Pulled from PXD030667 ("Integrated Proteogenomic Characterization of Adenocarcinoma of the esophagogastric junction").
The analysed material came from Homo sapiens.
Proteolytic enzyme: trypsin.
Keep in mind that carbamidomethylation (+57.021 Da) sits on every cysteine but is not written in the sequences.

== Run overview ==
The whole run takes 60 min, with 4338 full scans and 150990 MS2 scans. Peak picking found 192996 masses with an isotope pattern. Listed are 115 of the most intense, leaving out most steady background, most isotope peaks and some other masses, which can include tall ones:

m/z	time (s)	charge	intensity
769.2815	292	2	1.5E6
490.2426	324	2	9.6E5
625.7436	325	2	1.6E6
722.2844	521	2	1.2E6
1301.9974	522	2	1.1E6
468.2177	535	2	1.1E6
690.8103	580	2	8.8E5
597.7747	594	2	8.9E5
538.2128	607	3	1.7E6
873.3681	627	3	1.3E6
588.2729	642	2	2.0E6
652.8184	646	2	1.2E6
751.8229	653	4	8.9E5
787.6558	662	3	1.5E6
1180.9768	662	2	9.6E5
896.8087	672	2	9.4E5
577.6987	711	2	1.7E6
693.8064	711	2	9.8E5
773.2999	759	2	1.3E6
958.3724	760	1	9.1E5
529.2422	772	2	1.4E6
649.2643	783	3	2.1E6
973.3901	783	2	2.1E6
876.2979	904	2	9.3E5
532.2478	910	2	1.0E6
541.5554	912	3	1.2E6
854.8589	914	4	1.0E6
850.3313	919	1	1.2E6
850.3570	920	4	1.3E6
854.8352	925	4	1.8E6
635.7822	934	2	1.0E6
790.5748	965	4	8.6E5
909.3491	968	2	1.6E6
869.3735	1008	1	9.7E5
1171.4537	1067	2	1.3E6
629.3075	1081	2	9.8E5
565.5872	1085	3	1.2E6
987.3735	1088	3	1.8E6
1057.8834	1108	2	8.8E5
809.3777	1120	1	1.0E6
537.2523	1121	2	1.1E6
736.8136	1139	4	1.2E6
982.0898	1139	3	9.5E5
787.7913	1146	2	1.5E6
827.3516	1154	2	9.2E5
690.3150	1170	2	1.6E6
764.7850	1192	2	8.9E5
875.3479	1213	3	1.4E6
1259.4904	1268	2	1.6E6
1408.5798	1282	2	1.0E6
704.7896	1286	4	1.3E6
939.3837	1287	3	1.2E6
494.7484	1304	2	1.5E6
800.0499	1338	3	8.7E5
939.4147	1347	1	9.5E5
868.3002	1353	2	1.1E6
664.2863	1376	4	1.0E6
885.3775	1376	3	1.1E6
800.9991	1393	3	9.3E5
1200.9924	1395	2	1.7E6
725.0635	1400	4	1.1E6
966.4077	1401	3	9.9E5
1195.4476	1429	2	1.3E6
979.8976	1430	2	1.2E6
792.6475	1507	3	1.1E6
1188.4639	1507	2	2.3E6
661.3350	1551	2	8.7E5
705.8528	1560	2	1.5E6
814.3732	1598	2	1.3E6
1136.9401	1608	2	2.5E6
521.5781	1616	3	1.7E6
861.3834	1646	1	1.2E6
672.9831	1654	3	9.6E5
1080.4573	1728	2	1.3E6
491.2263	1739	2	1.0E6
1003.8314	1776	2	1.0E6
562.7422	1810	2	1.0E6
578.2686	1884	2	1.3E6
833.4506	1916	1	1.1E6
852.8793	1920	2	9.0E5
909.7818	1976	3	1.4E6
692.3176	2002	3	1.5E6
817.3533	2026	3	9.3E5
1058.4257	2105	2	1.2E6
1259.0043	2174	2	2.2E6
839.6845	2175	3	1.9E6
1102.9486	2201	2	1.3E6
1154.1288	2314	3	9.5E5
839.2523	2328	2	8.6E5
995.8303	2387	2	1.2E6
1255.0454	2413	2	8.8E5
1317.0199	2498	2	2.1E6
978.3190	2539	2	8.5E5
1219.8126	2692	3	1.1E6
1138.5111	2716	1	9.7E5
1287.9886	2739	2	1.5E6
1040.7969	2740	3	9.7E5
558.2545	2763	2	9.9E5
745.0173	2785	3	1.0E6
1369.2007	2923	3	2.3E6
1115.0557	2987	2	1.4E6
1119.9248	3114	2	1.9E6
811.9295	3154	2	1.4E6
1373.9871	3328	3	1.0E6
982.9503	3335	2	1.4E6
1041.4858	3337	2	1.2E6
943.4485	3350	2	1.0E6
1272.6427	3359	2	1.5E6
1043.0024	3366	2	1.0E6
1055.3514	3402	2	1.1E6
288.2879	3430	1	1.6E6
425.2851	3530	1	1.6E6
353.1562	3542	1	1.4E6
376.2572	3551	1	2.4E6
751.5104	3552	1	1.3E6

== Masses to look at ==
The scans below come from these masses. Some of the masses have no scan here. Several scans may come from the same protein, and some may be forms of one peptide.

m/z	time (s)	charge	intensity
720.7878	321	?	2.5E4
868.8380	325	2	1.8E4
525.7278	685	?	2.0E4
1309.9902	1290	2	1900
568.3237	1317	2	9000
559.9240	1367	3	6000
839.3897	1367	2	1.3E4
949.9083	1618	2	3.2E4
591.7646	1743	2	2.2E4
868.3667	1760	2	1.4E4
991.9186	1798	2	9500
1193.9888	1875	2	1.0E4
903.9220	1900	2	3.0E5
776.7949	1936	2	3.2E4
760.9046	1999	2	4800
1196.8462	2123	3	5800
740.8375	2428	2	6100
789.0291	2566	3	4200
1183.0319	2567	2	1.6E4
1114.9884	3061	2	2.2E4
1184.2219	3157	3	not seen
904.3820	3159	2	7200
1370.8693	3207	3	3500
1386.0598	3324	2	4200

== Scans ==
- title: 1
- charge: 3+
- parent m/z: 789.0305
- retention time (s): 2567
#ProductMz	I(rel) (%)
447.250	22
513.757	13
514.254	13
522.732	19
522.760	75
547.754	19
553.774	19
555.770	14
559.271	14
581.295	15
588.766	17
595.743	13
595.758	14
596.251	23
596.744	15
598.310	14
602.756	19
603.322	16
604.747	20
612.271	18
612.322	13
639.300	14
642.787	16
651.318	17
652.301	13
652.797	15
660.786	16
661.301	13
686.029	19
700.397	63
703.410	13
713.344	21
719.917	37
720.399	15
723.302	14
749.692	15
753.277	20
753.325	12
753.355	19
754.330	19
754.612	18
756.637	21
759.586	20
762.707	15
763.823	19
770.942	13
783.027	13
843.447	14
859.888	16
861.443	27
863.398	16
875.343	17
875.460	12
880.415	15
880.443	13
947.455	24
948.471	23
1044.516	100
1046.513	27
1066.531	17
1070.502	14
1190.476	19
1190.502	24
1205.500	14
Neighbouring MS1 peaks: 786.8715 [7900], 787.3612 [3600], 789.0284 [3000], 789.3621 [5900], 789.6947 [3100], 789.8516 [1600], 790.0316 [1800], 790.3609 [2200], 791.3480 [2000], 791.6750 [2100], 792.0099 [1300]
Rank 1: VSMVHGSS[Phospho]LETLPSCPAVTGQK, probability 0.30; or VSMVHGS[Phospho]SLETLPSCPAVTGQK, probability 0.30; or VS[Phospho]MVHGSSLETLPSCPAVTGQK, probability 0.25
The doubt is over which residue is modified.
From: A-kinase anchor protein 11 (AKAP11, Q9UKA4)
Labelled peaks for the first candidate:
700.397  y7
947.455  y9
1044.516  y10
522.760  y10^2+
604.747  b11^2+
661.301  b12^2+
753.325  b14^2+
513.757  y10-H2O^2+
514.254  y10-NH3^2+
880.443  b9-H3PO4
1190.502  b11-H2O
555.770  b11-H3PO4^2+
595.743  b11-H2O^2+
652.301  b12-H2O^2+
783.027  prec-H2O^3+
652.797  b12-H2O^2+ iso1

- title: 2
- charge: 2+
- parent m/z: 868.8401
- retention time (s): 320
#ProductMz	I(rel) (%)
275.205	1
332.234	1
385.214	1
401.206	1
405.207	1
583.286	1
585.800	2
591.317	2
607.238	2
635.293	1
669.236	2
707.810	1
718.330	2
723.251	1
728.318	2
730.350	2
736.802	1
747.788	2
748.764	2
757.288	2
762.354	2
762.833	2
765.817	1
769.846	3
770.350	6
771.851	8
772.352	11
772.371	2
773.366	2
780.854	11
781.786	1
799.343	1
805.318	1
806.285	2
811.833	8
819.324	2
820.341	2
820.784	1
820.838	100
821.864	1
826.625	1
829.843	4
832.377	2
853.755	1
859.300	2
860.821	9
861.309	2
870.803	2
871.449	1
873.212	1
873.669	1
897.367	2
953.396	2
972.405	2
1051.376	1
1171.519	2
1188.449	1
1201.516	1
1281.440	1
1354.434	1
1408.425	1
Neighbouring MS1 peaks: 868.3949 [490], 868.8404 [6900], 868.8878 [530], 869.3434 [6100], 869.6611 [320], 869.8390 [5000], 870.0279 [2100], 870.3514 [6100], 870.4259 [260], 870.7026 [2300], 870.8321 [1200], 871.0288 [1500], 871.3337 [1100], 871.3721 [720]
Rank 1: GPS[Phospho]ATPVDCS[Phospho]LCGKK, probability 0.45; or GPSAT[Phospho]PVDCS[Phospho]LCGKK, probability 0.40
The doubt is over which residue is modified.
From: Speedy protein A (SPDYA, Q5MJ70)
Labelled peaks for the first candidate:
275.205  y2
332.234  y3
772.352  y6
805.318  b8

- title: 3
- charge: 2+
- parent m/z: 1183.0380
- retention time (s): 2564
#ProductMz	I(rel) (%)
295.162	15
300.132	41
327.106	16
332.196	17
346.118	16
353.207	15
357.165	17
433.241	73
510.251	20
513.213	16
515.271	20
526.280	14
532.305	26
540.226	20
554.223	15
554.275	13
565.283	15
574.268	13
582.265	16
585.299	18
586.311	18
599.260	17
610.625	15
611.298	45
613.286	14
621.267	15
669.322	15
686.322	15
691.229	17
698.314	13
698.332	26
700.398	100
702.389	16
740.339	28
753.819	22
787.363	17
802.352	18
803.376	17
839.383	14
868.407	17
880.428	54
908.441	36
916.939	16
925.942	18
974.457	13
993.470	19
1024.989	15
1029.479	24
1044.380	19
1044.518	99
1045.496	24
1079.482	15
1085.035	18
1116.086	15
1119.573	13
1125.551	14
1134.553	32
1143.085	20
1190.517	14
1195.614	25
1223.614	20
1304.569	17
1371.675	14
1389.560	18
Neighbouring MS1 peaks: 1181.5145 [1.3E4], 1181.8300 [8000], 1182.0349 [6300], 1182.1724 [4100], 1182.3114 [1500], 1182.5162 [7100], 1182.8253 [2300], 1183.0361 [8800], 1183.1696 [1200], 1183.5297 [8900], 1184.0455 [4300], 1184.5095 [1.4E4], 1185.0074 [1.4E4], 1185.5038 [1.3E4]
Rank 1: VSMVHGSS[Phospho]LETLPSCPAVTGQK, probability 0.45; or VSMVHGSSLET[Phospho]LPSCPAVTGQK, probability 0.40; or VSMVHGS[Phospho]SLETLPSCPAVTGQK, probability 0.05
The doubt is over which residue is modified.
From: A-kinase anchor protein 11 (AKAP11, Q9UKA4)
Labelled peaks for the first candidate:
332.196  y3
433.241  y4
532.305  y5
700.398  y7
1044.518  y10
554.275  b5
611.298  b6
698.332  b7
586.311  y6-NH3
880.428  b9-H3PO4
1223.614  b12-H3PO4
868.407  b17-H3PO4^2+
526.280  a5
513.213  int PSCPA

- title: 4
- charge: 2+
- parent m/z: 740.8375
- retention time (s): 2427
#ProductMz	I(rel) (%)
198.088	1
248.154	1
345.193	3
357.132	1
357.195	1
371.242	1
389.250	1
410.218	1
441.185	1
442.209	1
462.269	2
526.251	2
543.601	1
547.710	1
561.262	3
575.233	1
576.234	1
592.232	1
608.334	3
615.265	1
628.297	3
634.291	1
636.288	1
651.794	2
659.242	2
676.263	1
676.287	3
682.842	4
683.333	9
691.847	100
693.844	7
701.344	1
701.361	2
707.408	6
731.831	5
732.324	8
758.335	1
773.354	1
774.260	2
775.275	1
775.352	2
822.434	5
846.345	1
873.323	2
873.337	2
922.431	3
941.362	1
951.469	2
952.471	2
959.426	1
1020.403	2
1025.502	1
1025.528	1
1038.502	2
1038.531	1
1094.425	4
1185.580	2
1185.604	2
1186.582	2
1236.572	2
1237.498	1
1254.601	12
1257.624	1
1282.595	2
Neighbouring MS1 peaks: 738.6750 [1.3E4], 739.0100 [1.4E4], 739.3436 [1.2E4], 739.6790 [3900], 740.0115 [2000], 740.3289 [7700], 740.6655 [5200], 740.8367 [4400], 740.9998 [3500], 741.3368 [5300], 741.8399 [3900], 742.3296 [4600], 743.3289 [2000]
Rank 1: KS[Phospho]FSEDVFQSVK, probability 0.98
From: A-kinase anchor protein 11 (AKAP11, Q9UKA4)
Labelled peaks:
608.334  y5
707.408  y6
822.434  y7
951.469  y8
1038.502  y9
1185.580  y10
659.242  b5
774.260  b6
873.337  b7
1020.403  b8
1254.601  y11-H3PO4
345.193  b3-H3PO4
561.262  b5-H3PO4
676.287  b6-H3PO4
775.352  b7-H3PO4
922.431  b8-H3PO4
1236.572  b11-H3PO4
691.847  prec-H3PO4^2+
731.831  prec-H2O^2+
732.324  prec-NH3^2+
952.471  y8 iso1
1186.582  y10 iso1

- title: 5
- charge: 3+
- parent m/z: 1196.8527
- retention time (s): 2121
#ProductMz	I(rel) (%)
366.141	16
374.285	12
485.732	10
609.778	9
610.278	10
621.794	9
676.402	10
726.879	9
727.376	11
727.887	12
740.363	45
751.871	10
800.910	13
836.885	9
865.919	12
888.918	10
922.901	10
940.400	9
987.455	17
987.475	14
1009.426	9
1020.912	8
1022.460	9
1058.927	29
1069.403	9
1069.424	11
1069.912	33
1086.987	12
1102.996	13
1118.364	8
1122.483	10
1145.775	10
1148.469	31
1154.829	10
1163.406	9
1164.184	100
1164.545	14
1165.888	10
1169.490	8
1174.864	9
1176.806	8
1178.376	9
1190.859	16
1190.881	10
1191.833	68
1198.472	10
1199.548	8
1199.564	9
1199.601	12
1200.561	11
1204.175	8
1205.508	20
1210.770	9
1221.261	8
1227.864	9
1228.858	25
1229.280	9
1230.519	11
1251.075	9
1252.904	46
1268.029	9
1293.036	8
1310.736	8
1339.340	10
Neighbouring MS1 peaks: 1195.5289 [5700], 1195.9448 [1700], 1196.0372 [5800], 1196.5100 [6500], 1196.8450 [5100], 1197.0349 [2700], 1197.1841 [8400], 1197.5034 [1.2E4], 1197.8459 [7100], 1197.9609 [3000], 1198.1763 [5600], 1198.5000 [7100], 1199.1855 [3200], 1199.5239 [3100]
Rank 1: no confident match

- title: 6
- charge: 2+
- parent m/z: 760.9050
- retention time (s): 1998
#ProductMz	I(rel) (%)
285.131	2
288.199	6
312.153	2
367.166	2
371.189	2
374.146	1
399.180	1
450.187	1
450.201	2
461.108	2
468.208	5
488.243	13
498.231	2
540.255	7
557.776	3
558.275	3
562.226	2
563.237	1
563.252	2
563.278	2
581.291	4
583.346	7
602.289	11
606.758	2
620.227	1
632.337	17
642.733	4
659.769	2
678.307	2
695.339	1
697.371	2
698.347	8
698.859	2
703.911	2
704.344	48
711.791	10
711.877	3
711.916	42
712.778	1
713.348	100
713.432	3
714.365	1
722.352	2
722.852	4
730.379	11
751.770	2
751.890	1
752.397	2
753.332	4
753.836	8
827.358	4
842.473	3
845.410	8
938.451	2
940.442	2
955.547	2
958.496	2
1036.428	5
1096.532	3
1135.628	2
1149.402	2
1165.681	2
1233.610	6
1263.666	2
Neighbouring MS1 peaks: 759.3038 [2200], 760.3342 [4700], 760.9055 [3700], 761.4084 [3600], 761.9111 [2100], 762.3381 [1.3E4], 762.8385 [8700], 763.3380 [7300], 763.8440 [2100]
Rank 1: KEPLIIS[Phospho]KEDIR, probability 0.55; or KEPLILS[Phospho]KEDIR, probability 0.35
The I/L forms fit the peaks equally well.
From: Cadherin-6 (CDH6, P55285) (or a close relative)
Labelled peaks for the first candidate:
288.199  y2
827.358  y6
940.442  y7
1263.666  y10
632.337  y10^2+
1233.610  b10
842.473  y7-H3PO4
955.547  y8-H3PO4
1165.681  y10-H3PO4
583.346  y10-H3PO4^2+
1135.628  b10-H3PO4
711.916  prec-H3PO4^2+
751.890  prec-H2O^2+
752.397  prec-NH3^2+

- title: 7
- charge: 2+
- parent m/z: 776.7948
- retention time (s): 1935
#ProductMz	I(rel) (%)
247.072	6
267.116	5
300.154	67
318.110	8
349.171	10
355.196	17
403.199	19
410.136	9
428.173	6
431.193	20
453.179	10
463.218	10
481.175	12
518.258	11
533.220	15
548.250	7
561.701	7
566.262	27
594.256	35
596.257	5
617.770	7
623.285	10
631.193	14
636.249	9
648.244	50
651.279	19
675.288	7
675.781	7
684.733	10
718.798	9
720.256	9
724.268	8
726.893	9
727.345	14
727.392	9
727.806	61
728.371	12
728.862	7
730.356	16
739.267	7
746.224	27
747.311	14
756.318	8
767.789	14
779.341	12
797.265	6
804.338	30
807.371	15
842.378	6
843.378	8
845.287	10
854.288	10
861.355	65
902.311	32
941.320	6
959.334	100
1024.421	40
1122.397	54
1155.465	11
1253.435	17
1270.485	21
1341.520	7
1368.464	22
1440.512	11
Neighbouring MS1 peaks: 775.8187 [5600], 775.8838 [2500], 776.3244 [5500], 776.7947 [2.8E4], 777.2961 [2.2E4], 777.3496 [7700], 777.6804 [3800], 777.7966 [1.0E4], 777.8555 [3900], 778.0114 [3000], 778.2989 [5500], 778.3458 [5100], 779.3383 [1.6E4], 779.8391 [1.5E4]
Rank 1: LADMYGGVDS[Phospho]DKDS, probability 0.98
From: Cadherin-6 (CDH6, P55285)
Labelled peaks:
349.171  y3
631.193  y5
746.224  y6
845.287  y7
902.311  y8
959.334  y9
1122.397  y10
561.701  y10^2+
1253.435  y11
1368.464  y12
684.733  y12^2+
720.256  y13^2+
300.154  b3
431.193  b4
594.256  b5
651.279  b6
807.371  b8
724.268  b13^2+
533.220  y5-H3PO4
648.244  y6-H3PO4
747.311  y7-H3PO4
804.338  y8-H3PO4
861.355  y9-H3PO4
941.320  y9-H2O
1024.421  y10-H3PO4
1155.465  y11-H3PO4
1270.485  y12-H3PO4
1341.520  y13-H3PO4
617.770  b12-H3PO4^2+
675.288  b13-H3PO4^2+
403.199  a4
566.262  a5
623.285  a6
727.806  prec-H3PO4^2+
767.789  prec-H2O^2+
247.072  int DM
318.110  int ADM
410.136  int DMY
481.175  int ADMY

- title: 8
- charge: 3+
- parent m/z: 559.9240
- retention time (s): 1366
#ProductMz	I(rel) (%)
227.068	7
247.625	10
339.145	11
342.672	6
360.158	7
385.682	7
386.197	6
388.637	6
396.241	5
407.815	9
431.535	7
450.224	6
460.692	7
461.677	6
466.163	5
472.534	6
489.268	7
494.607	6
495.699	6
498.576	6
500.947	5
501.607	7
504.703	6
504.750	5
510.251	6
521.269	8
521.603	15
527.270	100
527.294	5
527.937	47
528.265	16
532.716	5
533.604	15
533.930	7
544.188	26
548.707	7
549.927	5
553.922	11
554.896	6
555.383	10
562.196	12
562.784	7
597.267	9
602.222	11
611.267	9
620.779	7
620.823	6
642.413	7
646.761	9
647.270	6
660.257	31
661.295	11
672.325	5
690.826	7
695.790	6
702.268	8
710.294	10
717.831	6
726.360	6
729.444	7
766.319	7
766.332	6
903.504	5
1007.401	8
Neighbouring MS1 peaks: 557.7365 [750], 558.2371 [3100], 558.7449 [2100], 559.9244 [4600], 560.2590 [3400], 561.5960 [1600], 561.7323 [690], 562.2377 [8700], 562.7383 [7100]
Rank 1: RRT[Phospho]NS[Phospho]SSSSPVVLK, probability 0.35; or RRTNSS[Phospho]S[Phospho]SSPVVLK, probability 0.15; or RRTNS[Phospho]SS[Phospho]SSPVVLK, probability 0.10; or RRTNS[Phospho]S[Phospho]SSSPVVLK, probability 0.05
The doubt is over which residue is modified.
From: BRCA2-interacting transcriptional repressor EMSY (EMSY, Q7Z589), if the peptide is right
Labelled peaks for the first candidate:
555.383  y5
642.413  y6
729.444  y7
903.504  y9
562.196  b9^2+
660.257  b11^2+
766.332  b13^2+
396.241  b3-H3PO4
339.145  b5-H3PO4^2+
466.163  b7-H2O^2+
611.267  b11-H3PO4^2+
527.270  prec-H3PO4^3+
553.922  prec-H2O^3+

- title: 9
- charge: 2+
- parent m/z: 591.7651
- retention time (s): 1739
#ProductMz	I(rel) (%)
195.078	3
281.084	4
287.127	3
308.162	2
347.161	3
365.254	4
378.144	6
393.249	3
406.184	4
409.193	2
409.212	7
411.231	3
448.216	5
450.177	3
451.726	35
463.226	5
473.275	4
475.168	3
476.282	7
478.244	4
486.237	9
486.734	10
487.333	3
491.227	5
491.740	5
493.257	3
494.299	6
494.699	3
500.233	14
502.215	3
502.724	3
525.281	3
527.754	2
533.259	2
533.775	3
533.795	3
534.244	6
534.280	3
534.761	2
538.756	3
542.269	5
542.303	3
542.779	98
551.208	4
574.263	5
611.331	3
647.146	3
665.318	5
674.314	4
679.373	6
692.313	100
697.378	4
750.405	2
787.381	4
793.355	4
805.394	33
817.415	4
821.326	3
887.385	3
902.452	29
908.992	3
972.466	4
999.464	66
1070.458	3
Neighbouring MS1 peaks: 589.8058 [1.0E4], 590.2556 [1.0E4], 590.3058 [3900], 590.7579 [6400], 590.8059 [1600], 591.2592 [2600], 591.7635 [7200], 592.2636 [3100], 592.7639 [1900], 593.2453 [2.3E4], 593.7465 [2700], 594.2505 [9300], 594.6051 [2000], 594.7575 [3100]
Rank 1: LS[Phospho]PLTGQACR, probability 0.99
From: A-kinase anchor protein 11 (AKAP11, Q9UKA4)
Labelled peaks:
406.184  y3
534.244  y4
692.313  y6
805.394  y7
902.452  y8
451.726  y8^2+
378.144  b3
491.227  b4
674.314  y6-H2O
787.381  y7-H2O
486.237  y9-H3PO4^2+
393.249  b4-H3PO4
494.299  b5-H3PO4
574.263  b5-H2O
679.373  b7-H3PO4
750.405  b8-H3PO4
542.779  prec-H3PO4^2+
486.734  y9-H3PO4^2+ iso1

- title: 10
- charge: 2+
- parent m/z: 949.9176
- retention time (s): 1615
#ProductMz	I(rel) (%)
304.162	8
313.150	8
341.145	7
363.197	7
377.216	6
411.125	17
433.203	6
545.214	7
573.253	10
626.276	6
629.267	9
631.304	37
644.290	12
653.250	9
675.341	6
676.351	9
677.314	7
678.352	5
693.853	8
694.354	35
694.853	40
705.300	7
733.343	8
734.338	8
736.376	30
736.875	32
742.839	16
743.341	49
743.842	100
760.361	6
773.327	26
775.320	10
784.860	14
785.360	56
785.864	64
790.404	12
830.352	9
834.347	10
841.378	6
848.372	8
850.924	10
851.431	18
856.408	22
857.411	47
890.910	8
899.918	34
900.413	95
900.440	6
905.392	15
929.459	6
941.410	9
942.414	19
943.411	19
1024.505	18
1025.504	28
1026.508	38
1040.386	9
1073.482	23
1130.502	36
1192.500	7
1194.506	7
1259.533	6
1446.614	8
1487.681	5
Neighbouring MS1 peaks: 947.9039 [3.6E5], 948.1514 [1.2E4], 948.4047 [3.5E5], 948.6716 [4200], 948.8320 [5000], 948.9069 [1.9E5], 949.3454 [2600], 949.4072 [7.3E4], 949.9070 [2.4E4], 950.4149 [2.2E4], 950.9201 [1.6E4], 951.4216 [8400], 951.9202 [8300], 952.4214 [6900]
Rank 1: M[Oxidation]AGAPRGGGGGGGGAGEPGGAER, probability 0.55
From: Adenylate cyclase type 1 (ADCY1, Q08828), if the peptide is right
Labelled peaks:
304.162  y2
900.413  y10
942.414  b12
734.338  b19^2+
941.410  prec-NH3^2+
943.411  b12 iso1

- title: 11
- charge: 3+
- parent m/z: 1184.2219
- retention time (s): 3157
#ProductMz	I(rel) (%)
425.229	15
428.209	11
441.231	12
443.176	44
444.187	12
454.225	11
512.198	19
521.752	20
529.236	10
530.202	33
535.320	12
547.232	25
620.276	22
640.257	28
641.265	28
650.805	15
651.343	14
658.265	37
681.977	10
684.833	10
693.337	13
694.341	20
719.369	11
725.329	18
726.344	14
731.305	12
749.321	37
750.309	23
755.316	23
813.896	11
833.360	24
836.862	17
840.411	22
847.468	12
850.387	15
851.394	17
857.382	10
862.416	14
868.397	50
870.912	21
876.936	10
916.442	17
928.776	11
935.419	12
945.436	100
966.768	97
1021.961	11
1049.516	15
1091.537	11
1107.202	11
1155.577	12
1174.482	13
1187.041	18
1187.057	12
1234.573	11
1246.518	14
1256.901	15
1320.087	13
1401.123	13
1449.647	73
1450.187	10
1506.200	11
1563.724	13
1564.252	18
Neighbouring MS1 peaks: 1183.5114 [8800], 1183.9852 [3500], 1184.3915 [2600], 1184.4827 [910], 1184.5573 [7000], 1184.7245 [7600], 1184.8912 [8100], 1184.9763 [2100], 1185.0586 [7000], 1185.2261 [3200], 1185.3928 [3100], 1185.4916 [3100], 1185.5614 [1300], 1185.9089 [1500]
Rank 1: no peptide assigned

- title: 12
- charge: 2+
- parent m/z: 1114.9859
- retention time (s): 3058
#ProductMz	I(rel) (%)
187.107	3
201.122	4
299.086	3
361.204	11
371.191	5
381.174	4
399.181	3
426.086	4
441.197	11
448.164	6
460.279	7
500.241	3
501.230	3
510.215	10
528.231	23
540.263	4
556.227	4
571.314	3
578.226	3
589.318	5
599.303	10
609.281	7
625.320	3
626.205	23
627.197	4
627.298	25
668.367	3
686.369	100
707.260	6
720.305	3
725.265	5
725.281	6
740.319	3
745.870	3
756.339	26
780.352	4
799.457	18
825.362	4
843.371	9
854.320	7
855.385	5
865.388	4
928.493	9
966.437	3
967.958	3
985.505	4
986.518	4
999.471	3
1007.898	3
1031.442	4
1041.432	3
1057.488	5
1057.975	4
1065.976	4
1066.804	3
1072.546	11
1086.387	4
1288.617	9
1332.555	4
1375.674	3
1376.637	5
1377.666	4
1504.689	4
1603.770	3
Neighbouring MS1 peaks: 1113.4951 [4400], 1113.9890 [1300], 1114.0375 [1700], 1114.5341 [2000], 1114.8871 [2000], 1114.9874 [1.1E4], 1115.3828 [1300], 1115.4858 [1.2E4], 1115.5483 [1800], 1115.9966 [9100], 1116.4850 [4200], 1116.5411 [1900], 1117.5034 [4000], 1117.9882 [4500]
Rank 1: SLS[Phospho]EEVESSESGELPEVDVK, probability 0.85; or S[Phospho]LSEEVESSESGELPEVDVK, probability 0.15
The doubt is over which residue is modified.
From: A-kinase anchor protein 11 (AKAP11, Q9UKA4)
Labelled peaks for the first candidate:
361.204  y3
460.279  y4
589.318  y5
686.369  y6
799.457  y7
928.493  y8
985.505  y9
1072.546  y10
1288.617  y12
1375.674  y13
1504.689  y14
1603.770  y15
201.122  b2
626.205  b5
725.281  b6
854.320  b7
571.314  y5-H2O
668.367  y6-H2O
399.181  b4-H3PO4
528.231  b5-H3PO4
627.298  b6-H3PO4
707.260  b6-H2O
756.339  b7-H3PO4
843.371  b8-H3PO4
1332.555  b13-H3PO4
426.086  int S[Phospho]EE
441.197  int PEVD
540.263  int PEVDV

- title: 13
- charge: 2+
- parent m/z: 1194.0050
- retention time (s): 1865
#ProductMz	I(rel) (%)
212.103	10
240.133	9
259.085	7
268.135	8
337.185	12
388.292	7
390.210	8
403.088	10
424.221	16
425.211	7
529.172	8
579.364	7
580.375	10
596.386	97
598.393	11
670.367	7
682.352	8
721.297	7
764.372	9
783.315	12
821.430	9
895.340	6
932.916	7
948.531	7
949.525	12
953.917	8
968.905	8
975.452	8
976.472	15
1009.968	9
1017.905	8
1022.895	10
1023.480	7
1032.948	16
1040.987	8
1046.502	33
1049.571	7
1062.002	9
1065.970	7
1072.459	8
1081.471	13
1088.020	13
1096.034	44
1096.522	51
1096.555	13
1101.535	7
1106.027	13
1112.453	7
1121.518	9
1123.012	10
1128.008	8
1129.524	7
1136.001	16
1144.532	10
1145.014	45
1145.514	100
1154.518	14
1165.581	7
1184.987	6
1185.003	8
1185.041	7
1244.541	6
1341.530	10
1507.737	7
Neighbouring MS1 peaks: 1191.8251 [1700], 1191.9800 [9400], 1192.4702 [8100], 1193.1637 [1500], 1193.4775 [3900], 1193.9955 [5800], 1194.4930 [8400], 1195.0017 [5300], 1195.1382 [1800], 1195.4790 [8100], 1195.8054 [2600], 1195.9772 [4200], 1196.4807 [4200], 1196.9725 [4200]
Rank 1: KPES[Phospho]PYGNLCDAPDS[Phospho]PRPVK, probability 0.50; or KPESPY[Phospho]GNLCDAPDS[Phospho]PRPVK, probability 0.40
The doubt is over which residue is modified.
From: A-kinase anchor protein 11 (AKAP11, Q9UKA4)
Labelled peaks for the first candidate:
596.386  y5
1046.502  y9
1022.895  b17^2+
579.364  y5-NH3
948.531  y9-H3PO4
1507.737  y14-H3PO4
337.185  b3-H2O
424.221  b4-H3PO4
1112.453  b19-NH3^2+
1145.014  prec-H3PO4^2+
1185.003  prec-H2O^2+
1145.514  prec-H3PO4^2+ iso1

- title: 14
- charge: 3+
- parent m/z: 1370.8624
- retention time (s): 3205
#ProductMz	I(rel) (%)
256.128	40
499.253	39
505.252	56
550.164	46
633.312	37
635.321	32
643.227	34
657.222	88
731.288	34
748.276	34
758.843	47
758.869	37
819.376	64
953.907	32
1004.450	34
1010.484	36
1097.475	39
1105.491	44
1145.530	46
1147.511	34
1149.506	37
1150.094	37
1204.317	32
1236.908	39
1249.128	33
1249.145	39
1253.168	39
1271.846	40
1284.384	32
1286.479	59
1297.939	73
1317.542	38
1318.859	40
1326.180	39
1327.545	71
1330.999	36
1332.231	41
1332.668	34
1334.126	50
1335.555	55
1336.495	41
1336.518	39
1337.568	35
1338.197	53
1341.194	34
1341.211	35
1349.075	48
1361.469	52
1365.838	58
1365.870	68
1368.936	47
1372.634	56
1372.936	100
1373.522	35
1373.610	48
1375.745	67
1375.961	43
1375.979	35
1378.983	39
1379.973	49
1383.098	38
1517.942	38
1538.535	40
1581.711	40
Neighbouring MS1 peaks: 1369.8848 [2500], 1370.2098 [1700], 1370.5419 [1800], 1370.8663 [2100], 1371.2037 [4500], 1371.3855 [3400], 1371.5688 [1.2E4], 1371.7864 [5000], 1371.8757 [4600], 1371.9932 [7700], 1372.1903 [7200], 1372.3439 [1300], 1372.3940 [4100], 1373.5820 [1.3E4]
Rank 1: EAPERPS[Phospho]LEDT[Phospho]EPSDSGDEM[Oxidation]MDPASLEAEADQGLCR, probability 0.15; or EAPERPS[Phospho]LEDTEPS[Phospho]DSGDEM[Oxidation]MDPASLEAEADQGLCR, probability 0.10; or EAPERPS[Phospho]LEDTEPSDS[Phospho]GDEM[Oxidation]MDPASLEAEADQGLCR, probability 0.10; or EAPERPS[Phospho]LEDTEPSDSGDEM[Oxidation]MDPAS[Phospho]LEAEADQGLCR, probability 0.05
The doubt is over which residue is modified.
From: Non-structural maintenance of chromosomes element 4 homolog A (NSMCE4A, Q9NXX6), if the peptide is right
Labelled peaks for the first candidate:
505.252  y4
633.312  y5
819.376  y7
1297.939  b22^2+
1338.197  prec-H3PO4^3+

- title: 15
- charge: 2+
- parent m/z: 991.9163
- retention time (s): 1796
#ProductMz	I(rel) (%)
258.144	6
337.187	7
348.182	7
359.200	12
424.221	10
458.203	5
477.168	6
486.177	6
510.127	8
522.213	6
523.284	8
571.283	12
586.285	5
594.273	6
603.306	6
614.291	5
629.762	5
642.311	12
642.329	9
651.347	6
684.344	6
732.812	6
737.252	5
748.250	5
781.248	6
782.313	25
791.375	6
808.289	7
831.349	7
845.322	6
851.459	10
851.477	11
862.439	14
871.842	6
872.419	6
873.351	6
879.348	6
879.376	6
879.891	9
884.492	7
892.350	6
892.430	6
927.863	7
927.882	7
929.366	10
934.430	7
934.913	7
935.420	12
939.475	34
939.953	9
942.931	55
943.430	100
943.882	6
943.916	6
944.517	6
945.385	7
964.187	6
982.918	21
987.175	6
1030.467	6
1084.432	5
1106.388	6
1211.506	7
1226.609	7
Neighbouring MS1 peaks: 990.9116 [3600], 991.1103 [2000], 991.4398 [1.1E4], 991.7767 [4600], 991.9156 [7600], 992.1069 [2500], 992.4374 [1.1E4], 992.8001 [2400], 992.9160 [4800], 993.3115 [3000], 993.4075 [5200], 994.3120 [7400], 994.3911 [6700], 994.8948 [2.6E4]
Rank 1: KPES[Phospho]PYGNLCDAPDSPR, probability 0.80; or KPESPY[Phospho]GNLCDAPDSPR, probability 0.20
The doubt is over which residue is modified.
From: A-kinase anchor protein 11 (AKAP11, Q9UKA4)
Labelled peaks for the first candidate:
359.200  y3
571.283  y5
642.329  y6
1030.467  y9
879.348  y15^2+
927.863  y16^2+
782.313  b6
337.187  b3-H2O
424.221  b4-H3PO4
684.344  b6-H3PO4
942.931  prec-H3PO4^2+
982.918  prec-H2O^2+
943.430  prec-H3PO4^2+ iso1

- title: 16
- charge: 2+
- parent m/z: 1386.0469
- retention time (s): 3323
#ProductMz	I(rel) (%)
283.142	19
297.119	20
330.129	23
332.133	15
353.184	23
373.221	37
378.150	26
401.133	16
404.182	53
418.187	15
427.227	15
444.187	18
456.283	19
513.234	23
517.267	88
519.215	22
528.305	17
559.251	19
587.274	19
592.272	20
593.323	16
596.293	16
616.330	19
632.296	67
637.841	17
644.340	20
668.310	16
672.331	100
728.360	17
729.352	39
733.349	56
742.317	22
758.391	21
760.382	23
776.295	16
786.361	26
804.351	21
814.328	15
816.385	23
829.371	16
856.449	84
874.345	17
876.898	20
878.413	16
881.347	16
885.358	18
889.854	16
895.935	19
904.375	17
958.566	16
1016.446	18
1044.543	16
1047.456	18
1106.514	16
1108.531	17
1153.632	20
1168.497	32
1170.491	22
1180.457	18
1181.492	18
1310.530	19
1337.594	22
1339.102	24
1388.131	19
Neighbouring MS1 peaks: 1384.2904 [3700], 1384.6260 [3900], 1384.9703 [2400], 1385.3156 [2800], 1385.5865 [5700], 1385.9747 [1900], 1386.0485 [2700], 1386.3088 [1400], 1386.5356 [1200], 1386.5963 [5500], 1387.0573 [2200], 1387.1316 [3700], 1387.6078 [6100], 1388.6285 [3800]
Rank 1: S[Phospho]SAFSPLGGCTPAECFCQTDIGGDR at M+1, probability 0.60; or SSAFS[Phospho]PLGGCTPAECFCQTDIGGDR at M+1, probability 0.25
The doubt is over which residue is modified.
From: A-kinase anchor protein 11 (AKAP11, Q9UKA4)
Labelled peaks for the first candidate:
404.182  y4
517.267  y5
632.296  y6
733.349  y7
1168.497  y10
1310.530  y11-H2O
559.251  b6-H3PO4
672.331  b7-H3PO4
729.352  b8-H3PO4
786.361  b9-H3PO4
1047.456  b11-H3PO4

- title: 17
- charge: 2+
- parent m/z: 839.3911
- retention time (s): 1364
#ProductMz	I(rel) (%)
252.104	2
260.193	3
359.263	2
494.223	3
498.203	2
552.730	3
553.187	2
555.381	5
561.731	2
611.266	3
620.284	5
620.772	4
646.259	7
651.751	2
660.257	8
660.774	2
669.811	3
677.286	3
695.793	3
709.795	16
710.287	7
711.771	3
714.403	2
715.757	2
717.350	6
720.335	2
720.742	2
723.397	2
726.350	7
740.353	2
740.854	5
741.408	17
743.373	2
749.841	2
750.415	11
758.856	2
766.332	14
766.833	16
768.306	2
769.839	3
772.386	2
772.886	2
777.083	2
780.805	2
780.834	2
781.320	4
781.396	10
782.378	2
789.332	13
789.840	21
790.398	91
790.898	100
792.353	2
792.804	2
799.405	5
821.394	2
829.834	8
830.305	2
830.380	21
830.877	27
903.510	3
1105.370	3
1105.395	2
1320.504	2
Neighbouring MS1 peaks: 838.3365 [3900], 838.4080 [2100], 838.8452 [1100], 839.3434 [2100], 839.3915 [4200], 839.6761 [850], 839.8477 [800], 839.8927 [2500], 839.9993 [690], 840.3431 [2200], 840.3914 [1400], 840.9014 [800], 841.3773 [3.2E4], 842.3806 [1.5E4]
Rank 1: RRT[Phospho]NS[Phospho]SSSSPVVLK, probability 0.60; or RRT[Phospho]NSSSSS[Phospho]PVVLK, probability 0.10; or RRTNS[Phospho]SSSS[Phospho]PVVLK, probability 0.05
The doubt is over which residue is modified.
From: BRCA2-interacting transcriptional repressor EMSY (EMSY, Q7Z589), if the peptide is right
Labelled peaks for the first candidate:
260.193  y2
359.263  y3
555.381  y5
903.510  y9
494.223  b3
660.257  b11^2+
709.795  b12^2+
766.332  b13^2+
677.286  b5-H3PO4
1105.395  b9-H2O
553.187  b9-H2O^2+
561.731  b10-H3PO4^2+
611.266  b11-H3PO4^2+
651.751  b11-NH3^2+
717.350  b13-H3PO4^2+
790.398  prec-H3PO4^2+
830.380  prec-H2O^2+
830.877  prec-NH3^2+
766.833  b13^2+ iso1
790.898  prec-H3PO4^2+ iso1

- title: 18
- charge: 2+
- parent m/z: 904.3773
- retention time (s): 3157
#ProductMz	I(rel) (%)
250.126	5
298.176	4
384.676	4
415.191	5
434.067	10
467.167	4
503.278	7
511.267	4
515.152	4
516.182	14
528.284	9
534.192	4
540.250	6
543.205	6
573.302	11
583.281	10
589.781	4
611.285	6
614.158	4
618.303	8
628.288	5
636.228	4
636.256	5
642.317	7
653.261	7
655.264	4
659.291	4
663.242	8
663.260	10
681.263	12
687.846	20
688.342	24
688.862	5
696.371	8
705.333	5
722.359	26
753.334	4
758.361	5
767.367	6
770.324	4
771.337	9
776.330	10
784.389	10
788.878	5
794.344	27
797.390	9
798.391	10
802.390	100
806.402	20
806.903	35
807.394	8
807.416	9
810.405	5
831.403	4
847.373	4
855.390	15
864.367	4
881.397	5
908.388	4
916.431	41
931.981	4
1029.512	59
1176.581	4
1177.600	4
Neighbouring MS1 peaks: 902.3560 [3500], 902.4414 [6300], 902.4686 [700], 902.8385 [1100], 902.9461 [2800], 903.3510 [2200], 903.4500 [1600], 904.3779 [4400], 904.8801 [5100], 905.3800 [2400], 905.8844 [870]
Rank 1: S[Phospho]VS[Phospho]PTFLNPSDENLK, probability 0.99
From: A-kinase anchor protein 11 (AKAP11, Q9UKA4)
Labelled peaks:
503.278  y4
618.303  y5
705.333  y6
802.390  y7
916.431  y8
1029.512  y9
1176.581  y10
687.846  y12^2+
771.337  y13^2+
434.067  b3
722.359  y13-H3PO4^2+
534.192  b5-H3PO4
614.158  b5-H2O
681.263  b6-H3PO4
794.344  b7-H3PO4
908.388  b8-H3PO4
855.390  prec-H3PO4^2+
573.302  int PTFLN
688.342  y12^2+ iso1

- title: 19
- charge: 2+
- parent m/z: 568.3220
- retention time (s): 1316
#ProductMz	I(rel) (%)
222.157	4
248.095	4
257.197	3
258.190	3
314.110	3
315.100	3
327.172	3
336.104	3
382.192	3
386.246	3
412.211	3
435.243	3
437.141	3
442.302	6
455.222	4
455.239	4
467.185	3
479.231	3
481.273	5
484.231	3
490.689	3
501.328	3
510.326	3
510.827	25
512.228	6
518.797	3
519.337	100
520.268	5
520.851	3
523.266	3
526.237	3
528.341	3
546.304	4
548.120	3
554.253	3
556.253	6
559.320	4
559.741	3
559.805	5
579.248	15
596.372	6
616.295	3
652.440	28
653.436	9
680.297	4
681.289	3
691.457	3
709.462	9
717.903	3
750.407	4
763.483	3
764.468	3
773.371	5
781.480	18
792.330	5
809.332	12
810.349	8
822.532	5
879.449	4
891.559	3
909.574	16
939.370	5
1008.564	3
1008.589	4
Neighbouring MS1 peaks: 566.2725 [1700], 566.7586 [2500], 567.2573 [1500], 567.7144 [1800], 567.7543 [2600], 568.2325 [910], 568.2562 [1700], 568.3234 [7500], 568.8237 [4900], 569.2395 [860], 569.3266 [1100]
Rank 1: KKEPLIIS[Phospho]K, probability 0.60; or KKEPLILS[Phospho]K, probability 0.35
The I/L forms fit the peaks equally well.
From: Cadherin-6 (CDH6, P55285) (or a close relative)
Labelled peaks for the first candidate:
314.110  y2
750.407  y6
879.449  y7
257.197  b2
386.246  b3
596.372  b5
709.462  b6
822.532  b7
442.302  y4-H3PO4
652.440  y6-H3PO4
781.480  y7-H3PO4
909.574  y8-H3PO4
691.457  b6-H2O
891.559  b8-H3PO4
519.337  prec-H3PO4^2+
559.320  prec-H2O^2+
559.805  prec-NH3^2+

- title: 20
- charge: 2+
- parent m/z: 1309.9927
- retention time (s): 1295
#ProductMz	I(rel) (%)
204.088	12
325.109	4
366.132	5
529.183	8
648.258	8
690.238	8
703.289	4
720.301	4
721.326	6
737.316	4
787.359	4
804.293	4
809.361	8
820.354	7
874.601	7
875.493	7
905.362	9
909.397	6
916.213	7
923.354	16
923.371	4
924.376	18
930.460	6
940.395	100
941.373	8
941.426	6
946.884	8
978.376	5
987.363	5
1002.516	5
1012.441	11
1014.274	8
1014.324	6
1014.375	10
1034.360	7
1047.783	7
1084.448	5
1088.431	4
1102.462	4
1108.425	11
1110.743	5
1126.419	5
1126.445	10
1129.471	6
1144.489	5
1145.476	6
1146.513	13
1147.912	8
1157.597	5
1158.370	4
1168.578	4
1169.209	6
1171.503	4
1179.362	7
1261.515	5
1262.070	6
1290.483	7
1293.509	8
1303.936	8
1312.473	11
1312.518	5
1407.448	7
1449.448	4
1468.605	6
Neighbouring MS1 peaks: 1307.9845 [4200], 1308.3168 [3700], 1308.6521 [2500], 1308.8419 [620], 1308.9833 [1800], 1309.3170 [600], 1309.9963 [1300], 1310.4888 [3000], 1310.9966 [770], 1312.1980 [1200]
Rank 1: unidentified

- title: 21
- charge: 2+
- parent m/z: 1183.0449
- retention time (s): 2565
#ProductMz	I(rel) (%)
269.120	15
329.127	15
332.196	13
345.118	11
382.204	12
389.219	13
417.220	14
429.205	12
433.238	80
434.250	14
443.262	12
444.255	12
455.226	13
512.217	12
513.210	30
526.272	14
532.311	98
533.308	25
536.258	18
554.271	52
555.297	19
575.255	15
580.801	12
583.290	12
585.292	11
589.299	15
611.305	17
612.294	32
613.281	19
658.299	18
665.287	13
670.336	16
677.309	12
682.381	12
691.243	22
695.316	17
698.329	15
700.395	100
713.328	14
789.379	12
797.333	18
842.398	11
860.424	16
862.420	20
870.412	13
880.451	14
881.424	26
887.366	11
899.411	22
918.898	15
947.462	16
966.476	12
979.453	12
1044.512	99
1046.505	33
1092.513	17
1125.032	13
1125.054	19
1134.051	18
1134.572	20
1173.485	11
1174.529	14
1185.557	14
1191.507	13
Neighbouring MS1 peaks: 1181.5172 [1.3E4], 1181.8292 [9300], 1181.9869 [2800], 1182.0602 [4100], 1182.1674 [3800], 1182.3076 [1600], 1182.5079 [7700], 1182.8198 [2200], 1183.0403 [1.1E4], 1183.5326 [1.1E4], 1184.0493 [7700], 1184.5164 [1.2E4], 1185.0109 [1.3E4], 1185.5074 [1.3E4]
Rank 1: VSMVHGSSLET[Phospho]LPSCPAVTGQK, probability 0.50; or VSMVHGSS[Phospho]LETLPSCPAVTGQK, probability 0.45; or VSMVHGS[Phospho]SLETLPSCPAVTGQK, probability 0.05
The doubt is over which residue is modified.
From: A-kinase anchor protein 11 (AKAP11, Q9UKA4)
Labelled peaks for the first candidate:
332.196  y3
433.238  y4
532.311  y5
700.395  y7
860.424  y8
947.462  y9
1044.512  y10
417.220  b4
554.271  b5
611.305  b6
698.329  b7
682.381  y7-H2O
536.258  b5-H2O
880.451  b9-H2O
389.219  a4
670.336  a7
1134.051  prec-H3PO4^2+
1174.529  prec-NH3^2+
329.127  int CPA
513.210  int PSCPA

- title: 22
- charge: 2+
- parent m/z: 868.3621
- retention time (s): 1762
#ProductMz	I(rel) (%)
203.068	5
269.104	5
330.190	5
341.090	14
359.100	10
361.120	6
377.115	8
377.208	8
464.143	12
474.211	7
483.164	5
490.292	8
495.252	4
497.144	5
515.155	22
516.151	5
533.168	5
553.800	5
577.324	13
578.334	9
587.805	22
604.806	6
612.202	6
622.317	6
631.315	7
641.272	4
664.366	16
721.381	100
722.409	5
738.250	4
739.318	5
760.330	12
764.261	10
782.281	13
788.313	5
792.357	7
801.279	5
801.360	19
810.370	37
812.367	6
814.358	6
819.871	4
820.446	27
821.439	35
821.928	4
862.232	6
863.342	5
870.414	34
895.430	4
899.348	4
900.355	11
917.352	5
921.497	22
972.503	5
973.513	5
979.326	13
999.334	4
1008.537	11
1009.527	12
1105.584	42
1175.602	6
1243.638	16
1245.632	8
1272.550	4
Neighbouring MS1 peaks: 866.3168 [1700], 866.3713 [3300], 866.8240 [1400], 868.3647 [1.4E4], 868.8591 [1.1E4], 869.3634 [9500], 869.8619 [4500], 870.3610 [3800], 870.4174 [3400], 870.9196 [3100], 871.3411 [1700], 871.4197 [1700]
Rank 1: ESCSS[Phospho]PSTVGSSLTTR, probability 0.99
From: BRCA2-interacting transcriptional repressor EMSY (EMSY, Q7Z589)
Labelled peaks:
377.208  y3
490.292  y4
577.324  y5
664.366  y6
721.381  y7
820.446  y8
921.497  y9
1008.537  y10
1105.584  y11
760.330  y14^2+
377.115  b3
464.143  b4
587.805  y12-H3PO4^2+
631.315  y13-H3PO4^2+
359.100  b3-H2O
533.168  b5-H3PO4
917.352  b9-H3PO4

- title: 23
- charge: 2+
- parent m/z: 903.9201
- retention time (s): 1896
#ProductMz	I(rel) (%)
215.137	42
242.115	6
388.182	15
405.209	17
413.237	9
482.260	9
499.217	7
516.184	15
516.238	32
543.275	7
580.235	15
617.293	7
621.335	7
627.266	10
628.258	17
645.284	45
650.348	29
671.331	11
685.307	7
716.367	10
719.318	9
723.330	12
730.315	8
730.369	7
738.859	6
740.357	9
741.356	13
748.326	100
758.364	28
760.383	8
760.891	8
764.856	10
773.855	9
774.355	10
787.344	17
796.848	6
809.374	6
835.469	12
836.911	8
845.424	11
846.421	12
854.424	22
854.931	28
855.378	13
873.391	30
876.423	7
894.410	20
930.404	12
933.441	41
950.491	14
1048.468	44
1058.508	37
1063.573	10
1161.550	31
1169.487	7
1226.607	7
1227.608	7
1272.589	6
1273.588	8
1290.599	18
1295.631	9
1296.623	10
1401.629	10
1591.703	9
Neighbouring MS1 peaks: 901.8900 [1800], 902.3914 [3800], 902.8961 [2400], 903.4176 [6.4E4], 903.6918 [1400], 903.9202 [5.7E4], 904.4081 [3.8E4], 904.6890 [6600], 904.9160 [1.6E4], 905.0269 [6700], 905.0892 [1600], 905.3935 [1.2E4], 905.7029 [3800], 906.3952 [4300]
Rank 1: unidentified

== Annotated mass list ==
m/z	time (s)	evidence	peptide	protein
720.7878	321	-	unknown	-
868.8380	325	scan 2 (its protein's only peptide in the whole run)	GPS[Phospho]ATPVDCS[Phospho]LCGKK (site uncertain)	SPDYA (rests on one peptide)
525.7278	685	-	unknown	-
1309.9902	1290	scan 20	unknown	-
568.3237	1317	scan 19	KKEPLIIS[Phospho]K (I or L uncertain)	CDH6 (or a close relative)
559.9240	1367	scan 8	RRT[Phospho]NS[Phospho]SSSSPVVLK (only a guess)	EMSY, if the peptide is right
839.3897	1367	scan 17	RRT[Phospho]NS[Phospho]SSSSPVVLK (uncertain)	EMSY, if the peptide is right
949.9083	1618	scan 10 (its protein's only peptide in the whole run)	M[Oxidation]AGAPRGGGGGGGGAGEPGGAER (uncertain)	ADCY1, if the peptide is right (rests on one peptide)
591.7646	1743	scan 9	LS[Phospho]PLTGQACR	AKAP11
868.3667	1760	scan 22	ESCSS[Phospho]PSTVGSSLTTR	EMSY
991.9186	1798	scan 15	KPES[Phospho]PYGNLCDAPDSPR (site uncertain)	AKAP11
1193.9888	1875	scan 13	KPES[Phospho]PYGNLCDAPDS[Phospho]PRPVK (site uncertain)	AKAP11
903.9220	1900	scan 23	unknown	-
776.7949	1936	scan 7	LADMYGGVDS[Phospho]DKDS	CDH6
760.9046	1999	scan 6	KEPLIIS[Phospho]KEDIR (I or L uncertain)	CDH6 (or a close relative)
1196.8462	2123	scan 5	unknown	-
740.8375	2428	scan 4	KS[Phospho]FSEDVFQSVK	AKAP11
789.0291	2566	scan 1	VSMVHGSS[Phospho]LETLPSCPAVTGQK (site uncertain)	AKAP11
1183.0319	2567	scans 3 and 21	VSMVHGSSLET[Phospho]LPSCPAVTGQK (site uncertain)	AKAP11
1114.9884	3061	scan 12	SLS[Phospho]EEVESSESGELPEVDVK (site uncertain)	AKAP11
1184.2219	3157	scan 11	unknown	-
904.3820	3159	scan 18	S[Phospho]VS[Phospho]PTFLNPSDENLK	AKAP11
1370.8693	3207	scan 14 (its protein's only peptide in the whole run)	EAPERPS[Phospho]LEDT[Phospho]EPSDSGDEM[Oxidation]MDPASLEAEADQGLCR (only a guess)	NSMCE4A, if the peptide is right (rests on one peptide)
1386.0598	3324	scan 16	S[Phospho]SAFSPLGGCTPAECFCQTDIGGDR at M+1 (site uncertain)	AKAP11

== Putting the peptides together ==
- Scans 1, 3, 4, 9, 12, 13, 15, 16, 18 and 21: 8 peptides of A-kinase anchor protein 11 (AKAP11, Q9UKA4). These scans cover residues 17-28, 419-438, 452-476, 1012-1033, 1169-1188, 1240-1254 and 1579-1588 of its 1901 residues.
- Scans 6, 7 and 19: 3 peptides of Cadherin-6 (CDH6, P55285). These scans cover residues 641-653 and 777-790 of its 790 residues. 2 of the peptides could also come from a close relative.